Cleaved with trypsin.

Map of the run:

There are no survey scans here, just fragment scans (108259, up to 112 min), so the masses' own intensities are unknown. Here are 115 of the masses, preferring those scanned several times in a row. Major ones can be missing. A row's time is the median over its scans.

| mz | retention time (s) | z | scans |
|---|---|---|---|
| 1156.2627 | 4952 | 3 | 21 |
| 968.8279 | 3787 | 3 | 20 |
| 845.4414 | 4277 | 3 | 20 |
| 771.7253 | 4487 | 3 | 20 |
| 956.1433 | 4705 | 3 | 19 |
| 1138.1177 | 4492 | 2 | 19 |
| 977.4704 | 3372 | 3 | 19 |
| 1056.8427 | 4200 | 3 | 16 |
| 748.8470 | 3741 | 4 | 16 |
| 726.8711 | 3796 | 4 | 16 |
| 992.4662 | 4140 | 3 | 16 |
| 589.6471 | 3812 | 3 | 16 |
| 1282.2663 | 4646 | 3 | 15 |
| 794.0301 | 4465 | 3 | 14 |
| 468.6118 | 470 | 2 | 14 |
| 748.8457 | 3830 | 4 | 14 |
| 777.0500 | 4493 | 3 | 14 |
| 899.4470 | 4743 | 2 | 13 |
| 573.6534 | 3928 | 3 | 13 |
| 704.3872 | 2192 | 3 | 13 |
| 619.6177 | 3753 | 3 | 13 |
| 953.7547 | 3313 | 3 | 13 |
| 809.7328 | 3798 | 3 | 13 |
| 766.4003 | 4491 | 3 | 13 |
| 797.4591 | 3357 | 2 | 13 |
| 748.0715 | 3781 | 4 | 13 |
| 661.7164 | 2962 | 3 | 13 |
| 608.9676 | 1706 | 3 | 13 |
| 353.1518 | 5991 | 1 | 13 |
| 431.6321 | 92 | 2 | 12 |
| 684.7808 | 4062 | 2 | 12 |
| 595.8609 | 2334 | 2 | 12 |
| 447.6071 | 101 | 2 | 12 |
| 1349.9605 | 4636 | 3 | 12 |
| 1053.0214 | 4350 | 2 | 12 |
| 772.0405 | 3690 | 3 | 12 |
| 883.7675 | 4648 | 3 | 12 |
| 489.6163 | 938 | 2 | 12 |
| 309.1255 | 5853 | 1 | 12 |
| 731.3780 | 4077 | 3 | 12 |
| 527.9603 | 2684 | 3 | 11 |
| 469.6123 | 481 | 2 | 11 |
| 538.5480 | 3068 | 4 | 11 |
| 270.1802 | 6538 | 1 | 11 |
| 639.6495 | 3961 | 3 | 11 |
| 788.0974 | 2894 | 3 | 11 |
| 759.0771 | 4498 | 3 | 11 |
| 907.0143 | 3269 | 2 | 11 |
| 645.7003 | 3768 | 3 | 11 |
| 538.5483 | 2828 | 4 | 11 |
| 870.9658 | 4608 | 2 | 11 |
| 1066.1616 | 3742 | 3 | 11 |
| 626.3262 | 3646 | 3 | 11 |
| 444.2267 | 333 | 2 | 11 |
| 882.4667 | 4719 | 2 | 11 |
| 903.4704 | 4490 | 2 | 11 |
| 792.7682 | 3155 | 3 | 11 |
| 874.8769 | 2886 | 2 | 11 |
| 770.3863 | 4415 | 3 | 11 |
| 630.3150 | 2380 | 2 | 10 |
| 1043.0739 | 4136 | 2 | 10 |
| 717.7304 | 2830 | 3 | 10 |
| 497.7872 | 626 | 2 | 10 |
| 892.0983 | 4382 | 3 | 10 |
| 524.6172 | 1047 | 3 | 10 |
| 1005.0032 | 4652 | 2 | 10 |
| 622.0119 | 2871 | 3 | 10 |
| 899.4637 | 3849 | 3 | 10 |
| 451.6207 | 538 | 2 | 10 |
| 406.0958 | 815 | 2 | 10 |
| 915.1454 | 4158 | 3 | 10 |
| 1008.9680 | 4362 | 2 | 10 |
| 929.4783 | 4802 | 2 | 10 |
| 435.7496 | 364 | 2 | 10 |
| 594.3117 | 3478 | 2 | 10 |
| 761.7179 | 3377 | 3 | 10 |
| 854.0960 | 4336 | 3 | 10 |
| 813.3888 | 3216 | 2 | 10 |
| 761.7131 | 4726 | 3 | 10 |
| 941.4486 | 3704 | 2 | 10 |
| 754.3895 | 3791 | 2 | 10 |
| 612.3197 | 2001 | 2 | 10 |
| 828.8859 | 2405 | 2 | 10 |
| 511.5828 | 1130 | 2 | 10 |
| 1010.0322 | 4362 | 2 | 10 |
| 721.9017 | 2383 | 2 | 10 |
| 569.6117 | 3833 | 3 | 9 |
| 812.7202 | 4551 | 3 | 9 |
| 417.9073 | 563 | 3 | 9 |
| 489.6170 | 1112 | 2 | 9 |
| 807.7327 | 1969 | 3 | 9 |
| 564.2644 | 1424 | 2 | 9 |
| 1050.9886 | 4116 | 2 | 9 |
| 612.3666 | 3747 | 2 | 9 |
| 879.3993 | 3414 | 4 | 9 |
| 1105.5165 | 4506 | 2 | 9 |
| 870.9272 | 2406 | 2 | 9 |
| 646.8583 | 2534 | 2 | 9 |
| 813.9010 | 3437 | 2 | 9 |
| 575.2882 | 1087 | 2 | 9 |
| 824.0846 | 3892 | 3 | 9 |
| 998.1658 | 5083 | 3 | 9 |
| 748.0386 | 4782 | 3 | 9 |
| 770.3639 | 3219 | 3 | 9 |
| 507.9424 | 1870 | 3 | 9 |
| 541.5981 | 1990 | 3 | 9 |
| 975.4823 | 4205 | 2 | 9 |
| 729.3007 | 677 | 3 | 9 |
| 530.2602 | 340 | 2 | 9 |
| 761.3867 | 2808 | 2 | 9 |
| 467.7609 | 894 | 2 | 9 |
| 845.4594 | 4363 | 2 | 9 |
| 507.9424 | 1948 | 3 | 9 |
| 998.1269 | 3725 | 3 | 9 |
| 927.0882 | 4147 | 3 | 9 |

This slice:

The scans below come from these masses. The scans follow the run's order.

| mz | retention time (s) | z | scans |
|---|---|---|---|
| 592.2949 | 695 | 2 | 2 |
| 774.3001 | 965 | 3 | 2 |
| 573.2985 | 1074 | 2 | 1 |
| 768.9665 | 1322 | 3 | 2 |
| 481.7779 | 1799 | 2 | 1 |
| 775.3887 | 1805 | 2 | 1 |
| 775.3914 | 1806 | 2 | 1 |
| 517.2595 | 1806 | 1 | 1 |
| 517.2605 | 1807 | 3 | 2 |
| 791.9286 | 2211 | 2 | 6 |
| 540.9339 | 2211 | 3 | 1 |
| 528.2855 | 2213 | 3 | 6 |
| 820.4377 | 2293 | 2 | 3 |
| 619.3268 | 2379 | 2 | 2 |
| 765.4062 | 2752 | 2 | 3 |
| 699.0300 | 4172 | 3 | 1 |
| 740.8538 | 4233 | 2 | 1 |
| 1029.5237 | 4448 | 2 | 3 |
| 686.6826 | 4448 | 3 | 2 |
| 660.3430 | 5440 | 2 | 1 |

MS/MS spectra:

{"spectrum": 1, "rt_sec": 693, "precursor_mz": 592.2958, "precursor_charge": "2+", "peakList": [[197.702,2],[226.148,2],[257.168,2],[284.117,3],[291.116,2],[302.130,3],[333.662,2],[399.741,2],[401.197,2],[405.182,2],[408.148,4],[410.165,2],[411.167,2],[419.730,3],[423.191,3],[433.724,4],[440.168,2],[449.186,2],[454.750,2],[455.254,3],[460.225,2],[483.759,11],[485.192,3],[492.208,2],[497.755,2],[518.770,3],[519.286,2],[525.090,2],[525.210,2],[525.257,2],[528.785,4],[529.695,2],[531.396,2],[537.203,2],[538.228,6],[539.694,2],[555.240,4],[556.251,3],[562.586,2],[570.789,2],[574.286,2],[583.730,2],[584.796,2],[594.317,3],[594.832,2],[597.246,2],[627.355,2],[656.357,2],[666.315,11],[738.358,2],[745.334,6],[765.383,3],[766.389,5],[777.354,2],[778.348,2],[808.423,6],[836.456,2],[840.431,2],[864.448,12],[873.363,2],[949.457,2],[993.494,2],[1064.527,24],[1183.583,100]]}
Annotation:
y3-H2O+: 302.13
b6++: 333.66
y4-H2O+: 401.20
b4-H2O+: 405.18
b4+: 423.19
b5+: 538.23
b6+: 666.32
b7+: 765.38
a8+: 836.46
b8+: 864.45
b9+: 993.49
b10+: 1064.53
precursor+: 1183.58
Likeliest peptide: HADVDKVVEAT
Certainty: 99%

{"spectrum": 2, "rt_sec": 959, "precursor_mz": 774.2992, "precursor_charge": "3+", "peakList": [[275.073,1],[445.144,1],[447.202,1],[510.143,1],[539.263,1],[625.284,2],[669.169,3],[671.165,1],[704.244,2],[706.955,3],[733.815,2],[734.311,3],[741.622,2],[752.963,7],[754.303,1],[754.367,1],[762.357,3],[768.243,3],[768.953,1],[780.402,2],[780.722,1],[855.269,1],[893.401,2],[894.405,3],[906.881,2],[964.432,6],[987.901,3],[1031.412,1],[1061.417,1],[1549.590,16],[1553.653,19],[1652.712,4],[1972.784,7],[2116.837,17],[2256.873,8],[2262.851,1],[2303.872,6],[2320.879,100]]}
Annotation:
b5-CH4SO+: 445.14
y7++: 447.20
y9++: 539.26
y11++: 625.28
b6+: 669.17
b7-CH4SO+: 704.24
y13++: 733.82
y13++ isotope: 734.31
precursor-CH4SO+++: 752.96
y6+: 762.36
b7+: 768.24
b8+: 855.27
y7+: 893.40
y7+ isotope: 894.41
y16++: 906.88
y8+: 964.43
y14+: 1553.65
y15+: 1652.71
y17+: 1972.78
y19+: 2116.84
precursor+: 2320.88
Likeliest peptide: GM(+15.99)GSC(+57.02)C(+57.02)VSGC(+57.02)GDIAMDEENKK
Certainty: 99%

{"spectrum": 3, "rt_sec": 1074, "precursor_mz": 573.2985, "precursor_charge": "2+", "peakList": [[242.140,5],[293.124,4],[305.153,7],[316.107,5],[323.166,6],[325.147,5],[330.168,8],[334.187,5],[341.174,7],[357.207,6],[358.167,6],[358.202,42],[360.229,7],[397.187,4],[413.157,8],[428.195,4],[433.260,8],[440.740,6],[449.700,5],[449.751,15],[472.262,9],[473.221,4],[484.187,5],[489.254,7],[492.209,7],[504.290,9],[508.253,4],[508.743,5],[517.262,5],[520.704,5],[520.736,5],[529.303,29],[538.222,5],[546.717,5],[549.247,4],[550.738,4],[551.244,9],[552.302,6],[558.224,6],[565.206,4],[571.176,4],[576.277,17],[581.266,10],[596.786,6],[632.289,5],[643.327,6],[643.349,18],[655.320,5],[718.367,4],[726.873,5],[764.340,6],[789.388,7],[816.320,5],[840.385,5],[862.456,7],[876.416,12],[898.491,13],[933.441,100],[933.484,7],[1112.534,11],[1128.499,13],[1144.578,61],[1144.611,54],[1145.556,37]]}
Annotation:
y3-NH3+: 341.17
b4+: 357.21
VGSN internal: 358.17
y3+: 358.20
y4+: 489.25
y10-NH3++: 508.25
b6-H2O+: 552.30
y5+: 576.28
y7+: 789.39
y8+: 876.42
y9+: 933.44
Likeliest peptide: LVGSNVSMPNK
Certainty: 99%

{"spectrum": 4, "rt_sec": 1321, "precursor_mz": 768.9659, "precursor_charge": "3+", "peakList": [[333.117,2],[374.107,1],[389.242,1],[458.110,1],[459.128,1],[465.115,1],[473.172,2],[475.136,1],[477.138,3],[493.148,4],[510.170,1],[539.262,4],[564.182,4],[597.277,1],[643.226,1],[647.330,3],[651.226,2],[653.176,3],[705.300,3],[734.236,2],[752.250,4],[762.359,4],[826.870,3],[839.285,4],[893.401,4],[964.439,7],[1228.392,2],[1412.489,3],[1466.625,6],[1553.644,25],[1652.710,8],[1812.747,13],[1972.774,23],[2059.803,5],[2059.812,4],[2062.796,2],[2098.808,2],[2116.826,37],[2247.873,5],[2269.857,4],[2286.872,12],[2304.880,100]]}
Compared with scan 2, the neutral mass is about 16.00 Da lighter. Shared peaks include that scan's y6+, y7+, y8+, y9++, y14+, y15+, y17+ and y19+. Moved by the same mass: scan 2's b6+ to 653.18, b7+ to 752.25, b8+ to 839.29.
Annotation:
b4+: 333.12
y3+: 389.24
b5-H2O+: 475.14
b5+: 493.15
y9++: 539.26
y5+: 647.33
b6+: 653.18
y12++: 705.30
b7-H2O+: 734.24
b7+: 752.25
y6+: 762.36
y15++: 826.87
b8+: 839.29
y7+: 893.40
y8+: 964.44
b12+: 1228.39
b14+: 1412.49
y13+: 1466.63
y14+: 1553.64
y15+: 1652.71
y16+: 1812.75
y17+: 1972.77
y18+: 2059.81
y19-H2O+: 2098.81
y19+: 2116.83
y20+: 2247.87
precursor+: 2304.88
Likeliest peptide: GMGSC(+57.02)C(+57.02)VSGC(+57.02)GDIAMDEENKK
Certainty: 99%

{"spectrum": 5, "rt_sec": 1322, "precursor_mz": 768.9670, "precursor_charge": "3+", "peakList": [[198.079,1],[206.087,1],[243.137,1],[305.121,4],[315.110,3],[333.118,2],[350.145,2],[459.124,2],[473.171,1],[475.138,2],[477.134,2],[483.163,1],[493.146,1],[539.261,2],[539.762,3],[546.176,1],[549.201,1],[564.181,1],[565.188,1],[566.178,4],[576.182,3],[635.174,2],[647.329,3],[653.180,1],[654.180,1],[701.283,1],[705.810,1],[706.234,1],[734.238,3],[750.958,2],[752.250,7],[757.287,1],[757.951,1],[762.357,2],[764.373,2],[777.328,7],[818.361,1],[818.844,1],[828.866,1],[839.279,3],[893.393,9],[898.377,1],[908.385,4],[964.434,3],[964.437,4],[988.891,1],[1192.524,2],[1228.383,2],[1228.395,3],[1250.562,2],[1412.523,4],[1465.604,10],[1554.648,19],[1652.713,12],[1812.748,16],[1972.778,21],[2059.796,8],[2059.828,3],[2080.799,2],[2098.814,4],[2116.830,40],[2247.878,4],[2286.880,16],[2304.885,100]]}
Same precursor as scan 4 and at about the same time. Shared peaks include that scan's y8+, y9++, y15+, y16+, y17+, y18+, y19+ and y20+.
Annotation:
b4-H2O+: 315.11
b4+: 333.12
b5-H2O+: 475.14
b5+: 493.15
y9++: 539.26
b6-H2O+: 635.17
y5+: 647.33
b6+: 653.18
b7-H2O+: 734.24
b7+: 752.25
y6+: 762.36
y14++: 777.33
y15-NH3++: 818.36
b8+: 839.28
y7+: 893.39
y16-NH3++: 898.38
y8+: 964.44
b12+: 1228.38
y15+: 1652.71
y16+: 1812.75
y17+: 1972.78
y18+: 2059.83
y19-H2O+: 2098.81
y19+: 2116.83
y20+: 2247.88
precursor+: 2304.89
Likeliest peptide: GMGSC(+57.02)C(+57.02)VSGC(+57.02)GDIAMDEENKK
Certainty: 99%

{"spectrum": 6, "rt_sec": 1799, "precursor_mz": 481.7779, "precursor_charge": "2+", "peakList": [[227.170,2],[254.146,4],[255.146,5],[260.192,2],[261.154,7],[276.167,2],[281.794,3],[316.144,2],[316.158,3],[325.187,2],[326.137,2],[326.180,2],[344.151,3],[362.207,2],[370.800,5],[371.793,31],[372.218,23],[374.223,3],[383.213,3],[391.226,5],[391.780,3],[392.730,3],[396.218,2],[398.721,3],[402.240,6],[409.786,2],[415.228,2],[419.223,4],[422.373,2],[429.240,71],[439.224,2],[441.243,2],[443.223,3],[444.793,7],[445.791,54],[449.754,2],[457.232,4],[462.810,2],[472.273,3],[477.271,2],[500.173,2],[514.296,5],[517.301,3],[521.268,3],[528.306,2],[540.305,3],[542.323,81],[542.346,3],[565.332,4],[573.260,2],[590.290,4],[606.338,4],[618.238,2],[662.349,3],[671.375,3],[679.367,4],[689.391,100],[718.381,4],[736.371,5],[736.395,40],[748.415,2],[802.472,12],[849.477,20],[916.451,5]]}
Annotation:
b3-H2O+: 254.15
y4+: 372.22
a4+: 391.23
FIGP internal: 415.23
b4+: 419.22
y5+: 429.24
b5-H2O+: 514.30
y6+: 542.32
y7+: 689.39
y8+: 802.47
Likeliest peptide: GTLFIGPGAK isolated at M+2
Certainty: 99%

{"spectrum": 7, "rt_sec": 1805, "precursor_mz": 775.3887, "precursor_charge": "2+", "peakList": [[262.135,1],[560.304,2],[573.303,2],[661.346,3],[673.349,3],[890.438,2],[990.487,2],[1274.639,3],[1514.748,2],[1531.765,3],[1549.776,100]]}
Annotation:
y2+: 262.14
y5+: 560.30
y11++: 573.30
y6+: 661.35
y13++: 673.35
b10+: 990.49
y12+: 1274.64
precursor+: 1549.78
Likeliest peptide: GFAEGADKITALNDK
Certainty: 90%

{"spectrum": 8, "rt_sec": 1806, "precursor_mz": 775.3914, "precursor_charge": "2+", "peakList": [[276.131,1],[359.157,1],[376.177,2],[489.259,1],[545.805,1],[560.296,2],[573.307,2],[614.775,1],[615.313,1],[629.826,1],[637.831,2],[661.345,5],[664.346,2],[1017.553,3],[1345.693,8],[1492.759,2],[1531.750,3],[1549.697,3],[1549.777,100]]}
The same precursor as scan 7 and at about the same time. Shared peaks include that scan's y5+, y6+ and y11++.
Annotation:
b3+: 276.13
y3-NH3+: 359.16
y3+: 376.18
y4+: 489.26
y5+: 560.30
y11++: 573.31
y12++: 637.83
y6+: 661.35
y13-H2O++: 664.35
y9+: 1017.55
y13+: 1345.69
y14+: 1492.76
precursor+: 1549.78
Likeliest peptide: GFAEGADKITALNDK
Certainty: 99%

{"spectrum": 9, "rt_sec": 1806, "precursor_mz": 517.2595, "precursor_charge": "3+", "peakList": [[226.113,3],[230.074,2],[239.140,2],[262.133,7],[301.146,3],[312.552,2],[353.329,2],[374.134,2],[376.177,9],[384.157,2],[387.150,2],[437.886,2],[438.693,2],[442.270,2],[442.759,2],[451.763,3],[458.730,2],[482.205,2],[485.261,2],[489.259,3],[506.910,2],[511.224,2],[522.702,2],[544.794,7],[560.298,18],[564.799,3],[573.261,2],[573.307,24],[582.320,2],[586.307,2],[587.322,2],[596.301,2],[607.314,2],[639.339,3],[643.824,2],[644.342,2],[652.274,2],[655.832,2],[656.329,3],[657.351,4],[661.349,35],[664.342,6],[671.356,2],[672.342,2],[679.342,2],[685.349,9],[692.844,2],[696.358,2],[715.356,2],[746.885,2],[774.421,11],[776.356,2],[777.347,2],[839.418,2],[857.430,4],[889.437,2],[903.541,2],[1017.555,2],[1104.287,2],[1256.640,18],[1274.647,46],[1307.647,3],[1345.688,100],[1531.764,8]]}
The same neutral mass as scan 7, in a different charge state and at about the same time. Recurring here: that scan's y2+, y5+, y6+, y11++ and y12+.
Annotation:
ND internal: 230.07
y2+: 262.13
y3+: 376.18
y8-H2O++: 442.76
y8++: 451.76
y4+: 489.26
y10++: 544.79
y5+: 560.30
y11-NH3++: 564.80
y11++: 573.31
y6+: 661.35
y13-H2O++: 664.34
y14++: 746.89
y7+: 774.42
b8+: 776.36
b9+: 889.44
y9+: 1017.56
y12-H2O+: 1256.64
y12+: 1274.65
y13+: 1345.69
Likeliest peptide: GFAEGADKITALNDK
Certainty: 99%

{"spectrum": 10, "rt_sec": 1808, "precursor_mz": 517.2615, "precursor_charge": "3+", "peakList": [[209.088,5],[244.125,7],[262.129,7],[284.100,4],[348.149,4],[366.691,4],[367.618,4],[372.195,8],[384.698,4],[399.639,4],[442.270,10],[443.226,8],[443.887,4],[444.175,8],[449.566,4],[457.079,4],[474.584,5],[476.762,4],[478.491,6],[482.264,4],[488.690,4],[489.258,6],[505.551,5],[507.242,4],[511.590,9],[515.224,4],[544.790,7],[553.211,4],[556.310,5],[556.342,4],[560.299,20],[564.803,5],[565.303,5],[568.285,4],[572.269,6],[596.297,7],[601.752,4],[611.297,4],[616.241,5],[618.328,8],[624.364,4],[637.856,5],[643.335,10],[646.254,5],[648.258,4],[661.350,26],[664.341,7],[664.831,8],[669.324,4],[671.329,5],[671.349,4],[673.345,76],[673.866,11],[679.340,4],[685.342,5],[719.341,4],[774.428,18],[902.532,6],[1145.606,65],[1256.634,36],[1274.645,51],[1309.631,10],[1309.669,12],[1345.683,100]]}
Same neutral mass as scan 7, in a different charge state and at about the same time. Recurring here: that scan's y5+, y6+, y12+ and y13++.
Annotation:
y2-H2O+: 244.13
y4+: 489.26
precursor-NH3+++: 511.59
b6-H2O+: 515.22
y10++: 544.79
y5+: 560.30
y6-H2O+: 643.34
b7+: 648.26
y6+: 661.35
y13-H2O++: 664.34
y13-NH3++: 664.83
y13++: 673.35
y7+: 774.43
y8+: 902.53
y11+: 1145.61
y12-H2O+: 1256.63
y12+: 1274.65
y13+: 1345.68
Likeliest peptide: GFAEGADKITALNDK
Certainty: 99%

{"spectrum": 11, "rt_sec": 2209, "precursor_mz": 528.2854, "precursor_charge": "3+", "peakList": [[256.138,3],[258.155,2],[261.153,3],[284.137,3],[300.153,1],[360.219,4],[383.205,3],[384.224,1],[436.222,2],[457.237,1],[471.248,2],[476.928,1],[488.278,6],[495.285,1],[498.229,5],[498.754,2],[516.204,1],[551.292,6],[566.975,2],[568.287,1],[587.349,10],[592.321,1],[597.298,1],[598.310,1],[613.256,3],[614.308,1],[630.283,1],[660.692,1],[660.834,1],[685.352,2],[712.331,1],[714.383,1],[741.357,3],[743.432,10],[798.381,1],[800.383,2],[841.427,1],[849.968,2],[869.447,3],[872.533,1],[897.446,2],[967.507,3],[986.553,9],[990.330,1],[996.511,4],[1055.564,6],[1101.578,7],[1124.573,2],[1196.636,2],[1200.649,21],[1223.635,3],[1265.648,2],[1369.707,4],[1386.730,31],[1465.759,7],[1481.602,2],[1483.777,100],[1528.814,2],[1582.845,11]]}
Annotation:
y2+: 261.15
PW internal: 284.14
y3+: 360.22
b3+: 383.21
GVVQ internal: 384.22
y4-NH3+: 471.25
y4+: 488.28
PWVD internal: 498.23
b9++: 498.75
WVDD internal: 516.20
y10++: 551.29
y5+: 587.35
y11-NH3++: 592.32
b5+: 597.30
PWVDD internal: 613.26
y12-NH3++: 685.35
b6+: 712.33
y7+: 743.43
a8+: 869.45
b8+: 897.45
y9+: 986.55
b9+: 996.51
y10+: 1101.58
y11+: 1200.65
b11+: 1223.64
y12-NH3+: 1369.71
y12+: 1386.73
y13-H2O+: 1465.76
y13+: 1483.78
precursor+: 1582.85
Likeliest peptide: VPWVDDKGVVQVNK
Certainty: 99%

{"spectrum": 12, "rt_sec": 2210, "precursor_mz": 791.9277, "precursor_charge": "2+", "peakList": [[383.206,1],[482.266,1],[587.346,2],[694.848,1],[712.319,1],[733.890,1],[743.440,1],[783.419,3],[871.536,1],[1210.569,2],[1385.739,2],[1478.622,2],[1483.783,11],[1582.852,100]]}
The same neutral mass as scan 11, in a different charge state and at about the same time. Shared peaks include that scan's b3+, b6+, y5+, y7+ and y13+.
Annotation:
b3+: 383.21
y5+: 587.35
b6+: 712.32
y13-NH3++: 733.89
y7+: 743.44
precursor-NH3++: 783.42
y8+: 871.54
y13+: 1483.78
precursor+: 1582.85
Likeliest peptide: VPWVDDKGVVQVNK
Certainty: 90%

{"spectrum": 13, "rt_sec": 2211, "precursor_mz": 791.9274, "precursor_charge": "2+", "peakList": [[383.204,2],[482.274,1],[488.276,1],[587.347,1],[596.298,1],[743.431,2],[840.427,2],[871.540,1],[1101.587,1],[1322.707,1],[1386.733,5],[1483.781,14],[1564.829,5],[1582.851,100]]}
Same precursor as scan 12 and at about the same time. The peaks in common include scan 12's b3+, y5+, y7+, y8+ and y13+.
Annotation:
b3+: 383.20
b4+: 482.27
y4+: 488.28
y5+: 587.35
y7+: 743.43
b7+: 840.43
y8+: 871.54
y10+: 1101.59
b12+: 1322.71
y12+: 1386.73
y13+: 1483.78
precursor+: 1582.85
Likeliest peptide: VPWVDDKGVVQVNK
Certainty: 99%

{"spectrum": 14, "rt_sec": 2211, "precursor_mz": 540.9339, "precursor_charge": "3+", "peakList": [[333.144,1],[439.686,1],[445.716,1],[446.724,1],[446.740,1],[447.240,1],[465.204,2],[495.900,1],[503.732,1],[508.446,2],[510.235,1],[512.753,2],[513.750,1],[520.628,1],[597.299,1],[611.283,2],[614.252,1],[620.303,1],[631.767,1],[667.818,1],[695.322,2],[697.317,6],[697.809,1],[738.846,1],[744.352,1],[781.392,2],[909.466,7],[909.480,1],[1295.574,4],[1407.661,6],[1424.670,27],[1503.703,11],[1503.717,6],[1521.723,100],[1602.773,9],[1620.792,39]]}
Annotation: -
Likeliest peptide: no confident match

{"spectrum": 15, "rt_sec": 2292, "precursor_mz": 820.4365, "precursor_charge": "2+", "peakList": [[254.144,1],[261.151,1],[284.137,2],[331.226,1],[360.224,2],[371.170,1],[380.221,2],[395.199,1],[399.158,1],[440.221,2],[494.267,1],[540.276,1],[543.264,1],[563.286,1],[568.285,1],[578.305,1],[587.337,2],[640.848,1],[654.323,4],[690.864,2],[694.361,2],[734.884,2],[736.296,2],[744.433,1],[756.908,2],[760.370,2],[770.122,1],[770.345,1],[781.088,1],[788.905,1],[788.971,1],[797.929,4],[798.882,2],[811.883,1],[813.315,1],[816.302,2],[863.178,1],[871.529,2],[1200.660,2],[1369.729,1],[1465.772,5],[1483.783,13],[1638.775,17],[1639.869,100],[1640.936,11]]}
Annotation:
y2+: 261.15
y3+: 360.22
b3+: 440.22
b10-NH3++: 568.29
b11++: 640.85
b5+: 654.32
y8+: 871.53
y11+: 1200.66
y12-NH3+: 1369.73
y13-H2O+: 1465.77
y13+: 1483.78
precursor+: 1639.87
Likeliest peptide: (+57.02)-VPWVDDKGVVQVNK
Certainty: 40%

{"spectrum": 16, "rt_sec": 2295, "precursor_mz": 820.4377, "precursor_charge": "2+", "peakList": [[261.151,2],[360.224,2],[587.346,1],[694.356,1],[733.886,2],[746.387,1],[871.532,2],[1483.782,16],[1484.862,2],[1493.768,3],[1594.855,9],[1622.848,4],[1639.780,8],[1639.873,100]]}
Annotation:
y2+: 261.15
y3+: 360.22
y5+: 587.35
y13-NH3++: 733.89
y8+: 871.53
y13+: 1483.78
b13+: 1493.77
precursor+: 1639.87
Likeliest peptide: (+57.02)-VPWVDDKGVVQVNK
Certainty: 40%

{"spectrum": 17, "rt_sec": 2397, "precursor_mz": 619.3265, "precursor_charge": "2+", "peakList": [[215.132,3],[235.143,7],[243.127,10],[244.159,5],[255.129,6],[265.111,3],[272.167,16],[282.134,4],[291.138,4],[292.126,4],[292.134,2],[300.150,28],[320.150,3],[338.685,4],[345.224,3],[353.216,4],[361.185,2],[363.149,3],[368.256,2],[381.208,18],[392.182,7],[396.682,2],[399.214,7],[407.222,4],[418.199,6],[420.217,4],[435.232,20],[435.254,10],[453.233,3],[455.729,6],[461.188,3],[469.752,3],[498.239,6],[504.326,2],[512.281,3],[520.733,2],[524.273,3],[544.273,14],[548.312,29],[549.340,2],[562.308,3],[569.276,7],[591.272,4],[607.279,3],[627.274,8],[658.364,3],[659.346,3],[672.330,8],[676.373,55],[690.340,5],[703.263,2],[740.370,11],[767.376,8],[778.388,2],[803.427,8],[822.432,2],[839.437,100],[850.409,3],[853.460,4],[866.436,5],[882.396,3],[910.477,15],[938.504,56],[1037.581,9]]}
Annotation:
y2+: 272.17
YQ internal: 292.13
b3+: 300.15
y5++: 338.69
b4-H2O+: 381.21
b4+: 399.21
y3-NH3+: 418.20
y6++: 420.22
y3+: 435.23
y7++: 469.75
b5-H2O+: 544.27
y4+: 548.31
y5-NH3+: 659.35
b6-H2O+: 672.33
y5+: 676.37
b6+: 690.34
b7+: 803.43
y6+: 839.44
y7+: 938.50
Likeliest peptide: DAIVYQIYPR
Certainty: 70%
Runners-up: DAVIYQIYPR, probability 5%
Two adjacent residues could be the other way round.

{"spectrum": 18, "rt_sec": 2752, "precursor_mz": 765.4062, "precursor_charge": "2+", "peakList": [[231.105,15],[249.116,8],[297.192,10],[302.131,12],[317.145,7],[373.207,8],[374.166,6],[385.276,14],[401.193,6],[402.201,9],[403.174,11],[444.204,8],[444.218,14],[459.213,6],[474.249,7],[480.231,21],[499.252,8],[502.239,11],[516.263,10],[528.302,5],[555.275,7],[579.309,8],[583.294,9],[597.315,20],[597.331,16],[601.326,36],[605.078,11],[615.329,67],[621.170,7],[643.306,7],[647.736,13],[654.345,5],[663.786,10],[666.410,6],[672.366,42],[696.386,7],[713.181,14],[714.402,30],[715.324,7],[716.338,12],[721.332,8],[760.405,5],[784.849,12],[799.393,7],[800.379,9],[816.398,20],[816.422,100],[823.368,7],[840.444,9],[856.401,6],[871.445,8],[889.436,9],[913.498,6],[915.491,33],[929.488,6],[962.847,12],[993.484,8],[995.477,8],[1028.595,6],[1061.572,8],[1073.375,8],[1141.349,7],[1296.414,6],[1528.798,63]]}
Annotation:
b3+: 302.13
b6-H2O+: 597.33
y5+: 601.33
b6+: 615.33
y6-H2O+: 654.35
y6+: 672.37
b7-H2O+: 696.39
b7+: 714.40
y8-NH3+: 799.39
y8+: 816.42
b9-H2O+: 840.44
y9+: 915.49
b10+: 929.49
Likeliest peptide: VSDVTLVGSAPDITR
Certainty: 90%

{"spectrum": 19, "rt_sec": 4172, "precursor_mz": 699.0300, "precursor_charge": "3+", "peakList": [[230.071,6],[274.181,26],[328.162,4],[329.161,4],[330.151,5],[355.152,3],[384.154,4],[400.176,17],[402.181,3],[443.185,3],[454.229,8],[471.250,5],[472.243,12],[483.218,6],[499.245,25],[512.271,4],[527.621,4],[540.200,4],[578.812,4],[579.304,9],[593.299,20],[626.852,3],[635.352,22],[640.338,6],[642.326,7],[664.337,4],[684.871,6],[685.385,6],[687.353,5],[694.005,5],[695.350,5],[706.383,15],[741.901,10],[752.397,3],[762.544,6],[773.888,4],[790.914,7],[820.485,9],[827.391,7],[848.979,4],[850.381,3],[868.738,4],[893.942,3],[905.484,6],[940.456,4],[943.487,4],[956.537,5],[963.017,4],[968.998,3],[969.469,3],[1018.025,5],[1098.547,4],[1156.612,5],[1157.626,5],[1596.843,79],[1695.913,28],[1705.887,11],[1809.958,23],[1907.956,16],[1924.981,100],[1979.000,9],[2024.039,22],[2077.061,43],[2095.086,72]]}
Annotation:
NVN internal: 328.16
b4+: 400.18
DNVN internal: 443.19
b5+: 499.25
y10++: 578.81
y5+: 593.30
y11++: 635.35
b13++: 695.35
y6+: 706.38
y13++: 741.90
y16++: 905.48
y8+: 956.54
y10+: 1156.61
y10+ isotope: 1157.63
y14+: 1596.84
y15+: 1695.91
y16+: 1809.96
y17-NH3+: 1907.96
y17+: 1924.98
y18+: 2024.04
precursor+: 2095.09
Likeliest peptide: AVDNVNNVIAEHIIGFDVR
Certainty: 99%

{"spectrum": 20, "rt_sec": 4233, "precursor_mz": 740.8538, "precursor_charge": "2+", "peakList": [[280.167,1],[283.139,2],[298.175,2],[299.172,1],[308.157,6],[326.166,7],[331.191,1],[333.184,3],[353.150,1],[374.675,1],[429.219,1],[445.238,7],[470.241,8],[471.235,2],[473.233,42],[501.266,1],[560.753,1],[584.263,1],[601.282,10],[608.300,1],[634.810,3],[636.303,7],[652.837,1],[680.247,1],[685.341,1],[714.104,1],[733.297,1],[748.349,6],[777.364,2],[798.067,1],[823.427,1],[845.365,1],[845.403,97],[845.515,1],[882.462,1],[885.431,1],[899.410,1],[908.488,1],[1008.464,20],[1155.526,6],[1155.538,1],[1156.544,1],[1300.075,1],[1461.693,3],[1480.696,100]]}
Annotation:
a3+: 298.18
b3-H2O+: 308.16
b3+: 326.17
y3+: 333.18
y6++: 374.68
a4+: 445.24
y4+: 470.24
b4+: 473.23
y5-NH3+: 584.26
y5+: 601.28
a5+: 608.30
y10++: 634.81
b5+: 636.30
y11++: 685.34
y6+: 748.35
y7+: 845.40
y8+: 1008.46
y9+: 1155.54
y9+ isotope: 1156.54
precursor+: 1480.70
Likeliest peptide: (-17.03)-QTIFYPFMHASR
Certainty: 99%

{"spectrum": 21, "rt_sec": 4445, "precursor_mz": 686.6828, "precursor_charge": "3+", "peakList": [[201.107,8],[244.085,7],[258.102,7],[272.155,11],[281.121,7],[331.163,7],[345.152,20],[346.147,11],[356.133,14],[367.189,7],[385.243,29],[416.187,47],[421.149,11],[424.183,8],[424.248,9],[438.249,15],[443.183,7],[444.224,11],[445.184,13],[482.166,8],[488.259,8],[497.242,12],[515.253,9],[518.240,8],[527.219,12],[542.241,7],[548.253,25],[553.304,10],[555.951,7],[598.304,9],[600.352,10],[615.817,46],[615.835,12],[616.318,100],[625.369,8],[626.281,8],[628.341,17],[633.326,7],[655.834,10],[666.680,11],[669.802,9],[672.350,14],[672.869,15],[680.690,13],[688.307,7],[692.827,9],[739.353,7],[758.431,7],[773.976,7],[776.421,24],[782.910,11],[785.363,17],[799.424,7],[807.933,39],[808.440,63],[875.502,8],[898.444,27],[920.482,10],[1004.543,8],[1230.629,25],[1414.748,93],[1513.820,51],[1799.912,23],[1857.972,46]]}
Annotation:
b3+: 258.10
GWT internal: 345.15
TVAL internal: 385.24
y7++: 438.25
GWTV internal: 444.22
b5-H2O+: 527.22
PEEVS internal: 542.24
y10++: 615.82
b6-H2O+: 626.28
y11++: 672.35
precursor-H2O+++: 680.69
y6+: 776.42
y14-NH3++: 799.42
y14++: 807.93
y14++ isotope: 808.44
y7+: 875.50
y16-H2O++: 920.48
y8+: 1004.54
y10+: 1230.63
y12+: 1414.75
y13+: 1513.82
y16+: 1857.97
Likeliest peptide: AEGWTVALPEEVSDKLWK
Certainty: 90%

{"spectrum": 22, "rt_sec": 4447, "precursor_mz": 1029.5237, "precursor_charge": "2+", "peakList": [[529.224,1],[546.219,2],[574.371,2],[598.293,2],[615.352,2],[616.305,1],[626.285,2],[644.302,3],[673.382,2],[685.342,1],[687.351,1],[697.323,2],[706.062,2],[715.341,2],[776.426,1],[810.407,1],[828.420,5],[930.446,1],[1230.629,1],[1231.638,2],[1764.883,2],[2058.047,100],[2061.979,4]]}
Annotation:
y4+: 574.37
a6+: 616.31
b6-H2O+: 626.29
b6+: 644.30
b7-H2O+: 697.32
b7+: 715.34
y6+: 776.43
b8-H2O+: 810.41
b8+: 828.42
y10+: 1230.63
precursor+: 2058.05
Likeliest peptide: AEGWTVALPEEVSDKLWK
Certainty: 90%

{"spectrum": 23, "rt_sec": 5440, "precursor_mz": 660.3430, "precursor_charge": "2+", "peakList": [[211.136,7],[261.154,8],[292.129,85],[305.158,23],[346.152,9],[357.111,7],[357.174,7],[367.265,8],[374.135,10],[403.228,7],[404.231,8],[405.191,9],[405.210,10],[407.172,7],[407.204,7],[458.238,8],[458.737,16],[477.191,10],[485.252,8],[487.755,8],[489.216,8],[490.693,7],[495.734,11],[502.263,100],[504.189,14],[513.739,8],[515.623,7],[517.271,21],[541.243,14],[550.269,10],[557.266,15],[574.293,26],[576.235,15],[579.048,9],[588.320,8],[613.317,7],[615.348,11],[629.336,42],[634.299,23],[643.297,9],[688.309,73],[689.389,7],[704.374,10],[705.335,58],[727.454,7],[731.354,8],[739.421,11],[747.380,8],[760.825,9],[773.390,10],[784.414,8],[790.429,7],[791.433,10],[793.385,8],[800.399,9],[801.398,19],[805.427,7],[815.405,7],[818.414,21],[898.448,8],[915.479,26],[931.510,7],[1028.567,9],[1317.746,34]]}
Annotation:
y2+: 292.13
b4+: 403.23
y3+: 405.21
y4+: 502.26
b5+: 517.27
b6-NH3+: 557.27
b6+: 574.29
y5+: 615.35
b7-NH3+: 688.31
b7+: 705.34
b8-H2O+: 800.40
b8-NH3+: 801.40
b8+: 818.41
b9-NH3+: 898.45
b9+: 915.48
b10+: 1028.57
Likeliest peptide: AIFANGMIPIIC(+57.02)
Certainty: 99%

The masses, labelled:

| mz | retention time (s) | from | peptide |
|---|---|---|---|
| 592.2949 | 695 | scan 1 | HADVDKVVEAT |
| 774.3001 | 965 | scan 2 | GM(+15.99)GSC(+57.02)C(+57.02)VSGC(+57.02)GDIAMDEENKK |
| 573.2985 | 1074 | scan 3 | LVGSNVSMPNK |
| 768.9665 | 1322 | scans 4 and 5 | GMGSC(+57.02)C(+57.02)VSGC(+57.02)GDIAMDEENKK |
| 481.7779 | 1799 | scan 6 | GTLFIGPGAK isolated at M+2 |
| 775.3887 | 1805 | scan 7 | GFAEGADKITALNDK |
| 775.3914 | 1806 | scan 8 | GFAEGADKITALNDK |
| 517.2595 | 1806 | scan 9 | GFAEGADKITALNDK |
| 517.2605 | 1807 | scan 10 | GFAEGADKITALNDK |
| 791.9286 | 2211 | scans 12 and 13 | VPWVDDKGVVQVNK |
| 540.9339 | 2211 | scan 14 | not assigned |
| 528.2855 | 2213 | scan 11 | VPWVDDKGVVQVNK |
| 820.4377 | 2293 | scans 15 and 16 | (+57.02)-VPWVDDKGVVQVNK (only a guess) |
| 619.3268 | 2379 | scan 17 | DAIVYQIYPR (uncertain) |
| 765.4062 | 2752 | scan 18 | VSDVTLVGSAPDITR |
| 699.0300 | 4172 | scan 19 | AVDNVNNVIAEHIIGFDVR |
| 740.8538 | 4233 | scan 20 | (-17.03)-QTIFYPFMHASR |
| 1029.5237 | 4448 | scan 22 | AEGWTVALPEEVSDKLWK |
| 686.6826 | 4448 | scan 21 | AEGWTVALPEEVSDKLWK |
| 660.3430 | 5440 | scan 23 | AIFANGMIPIIC(+57.02) |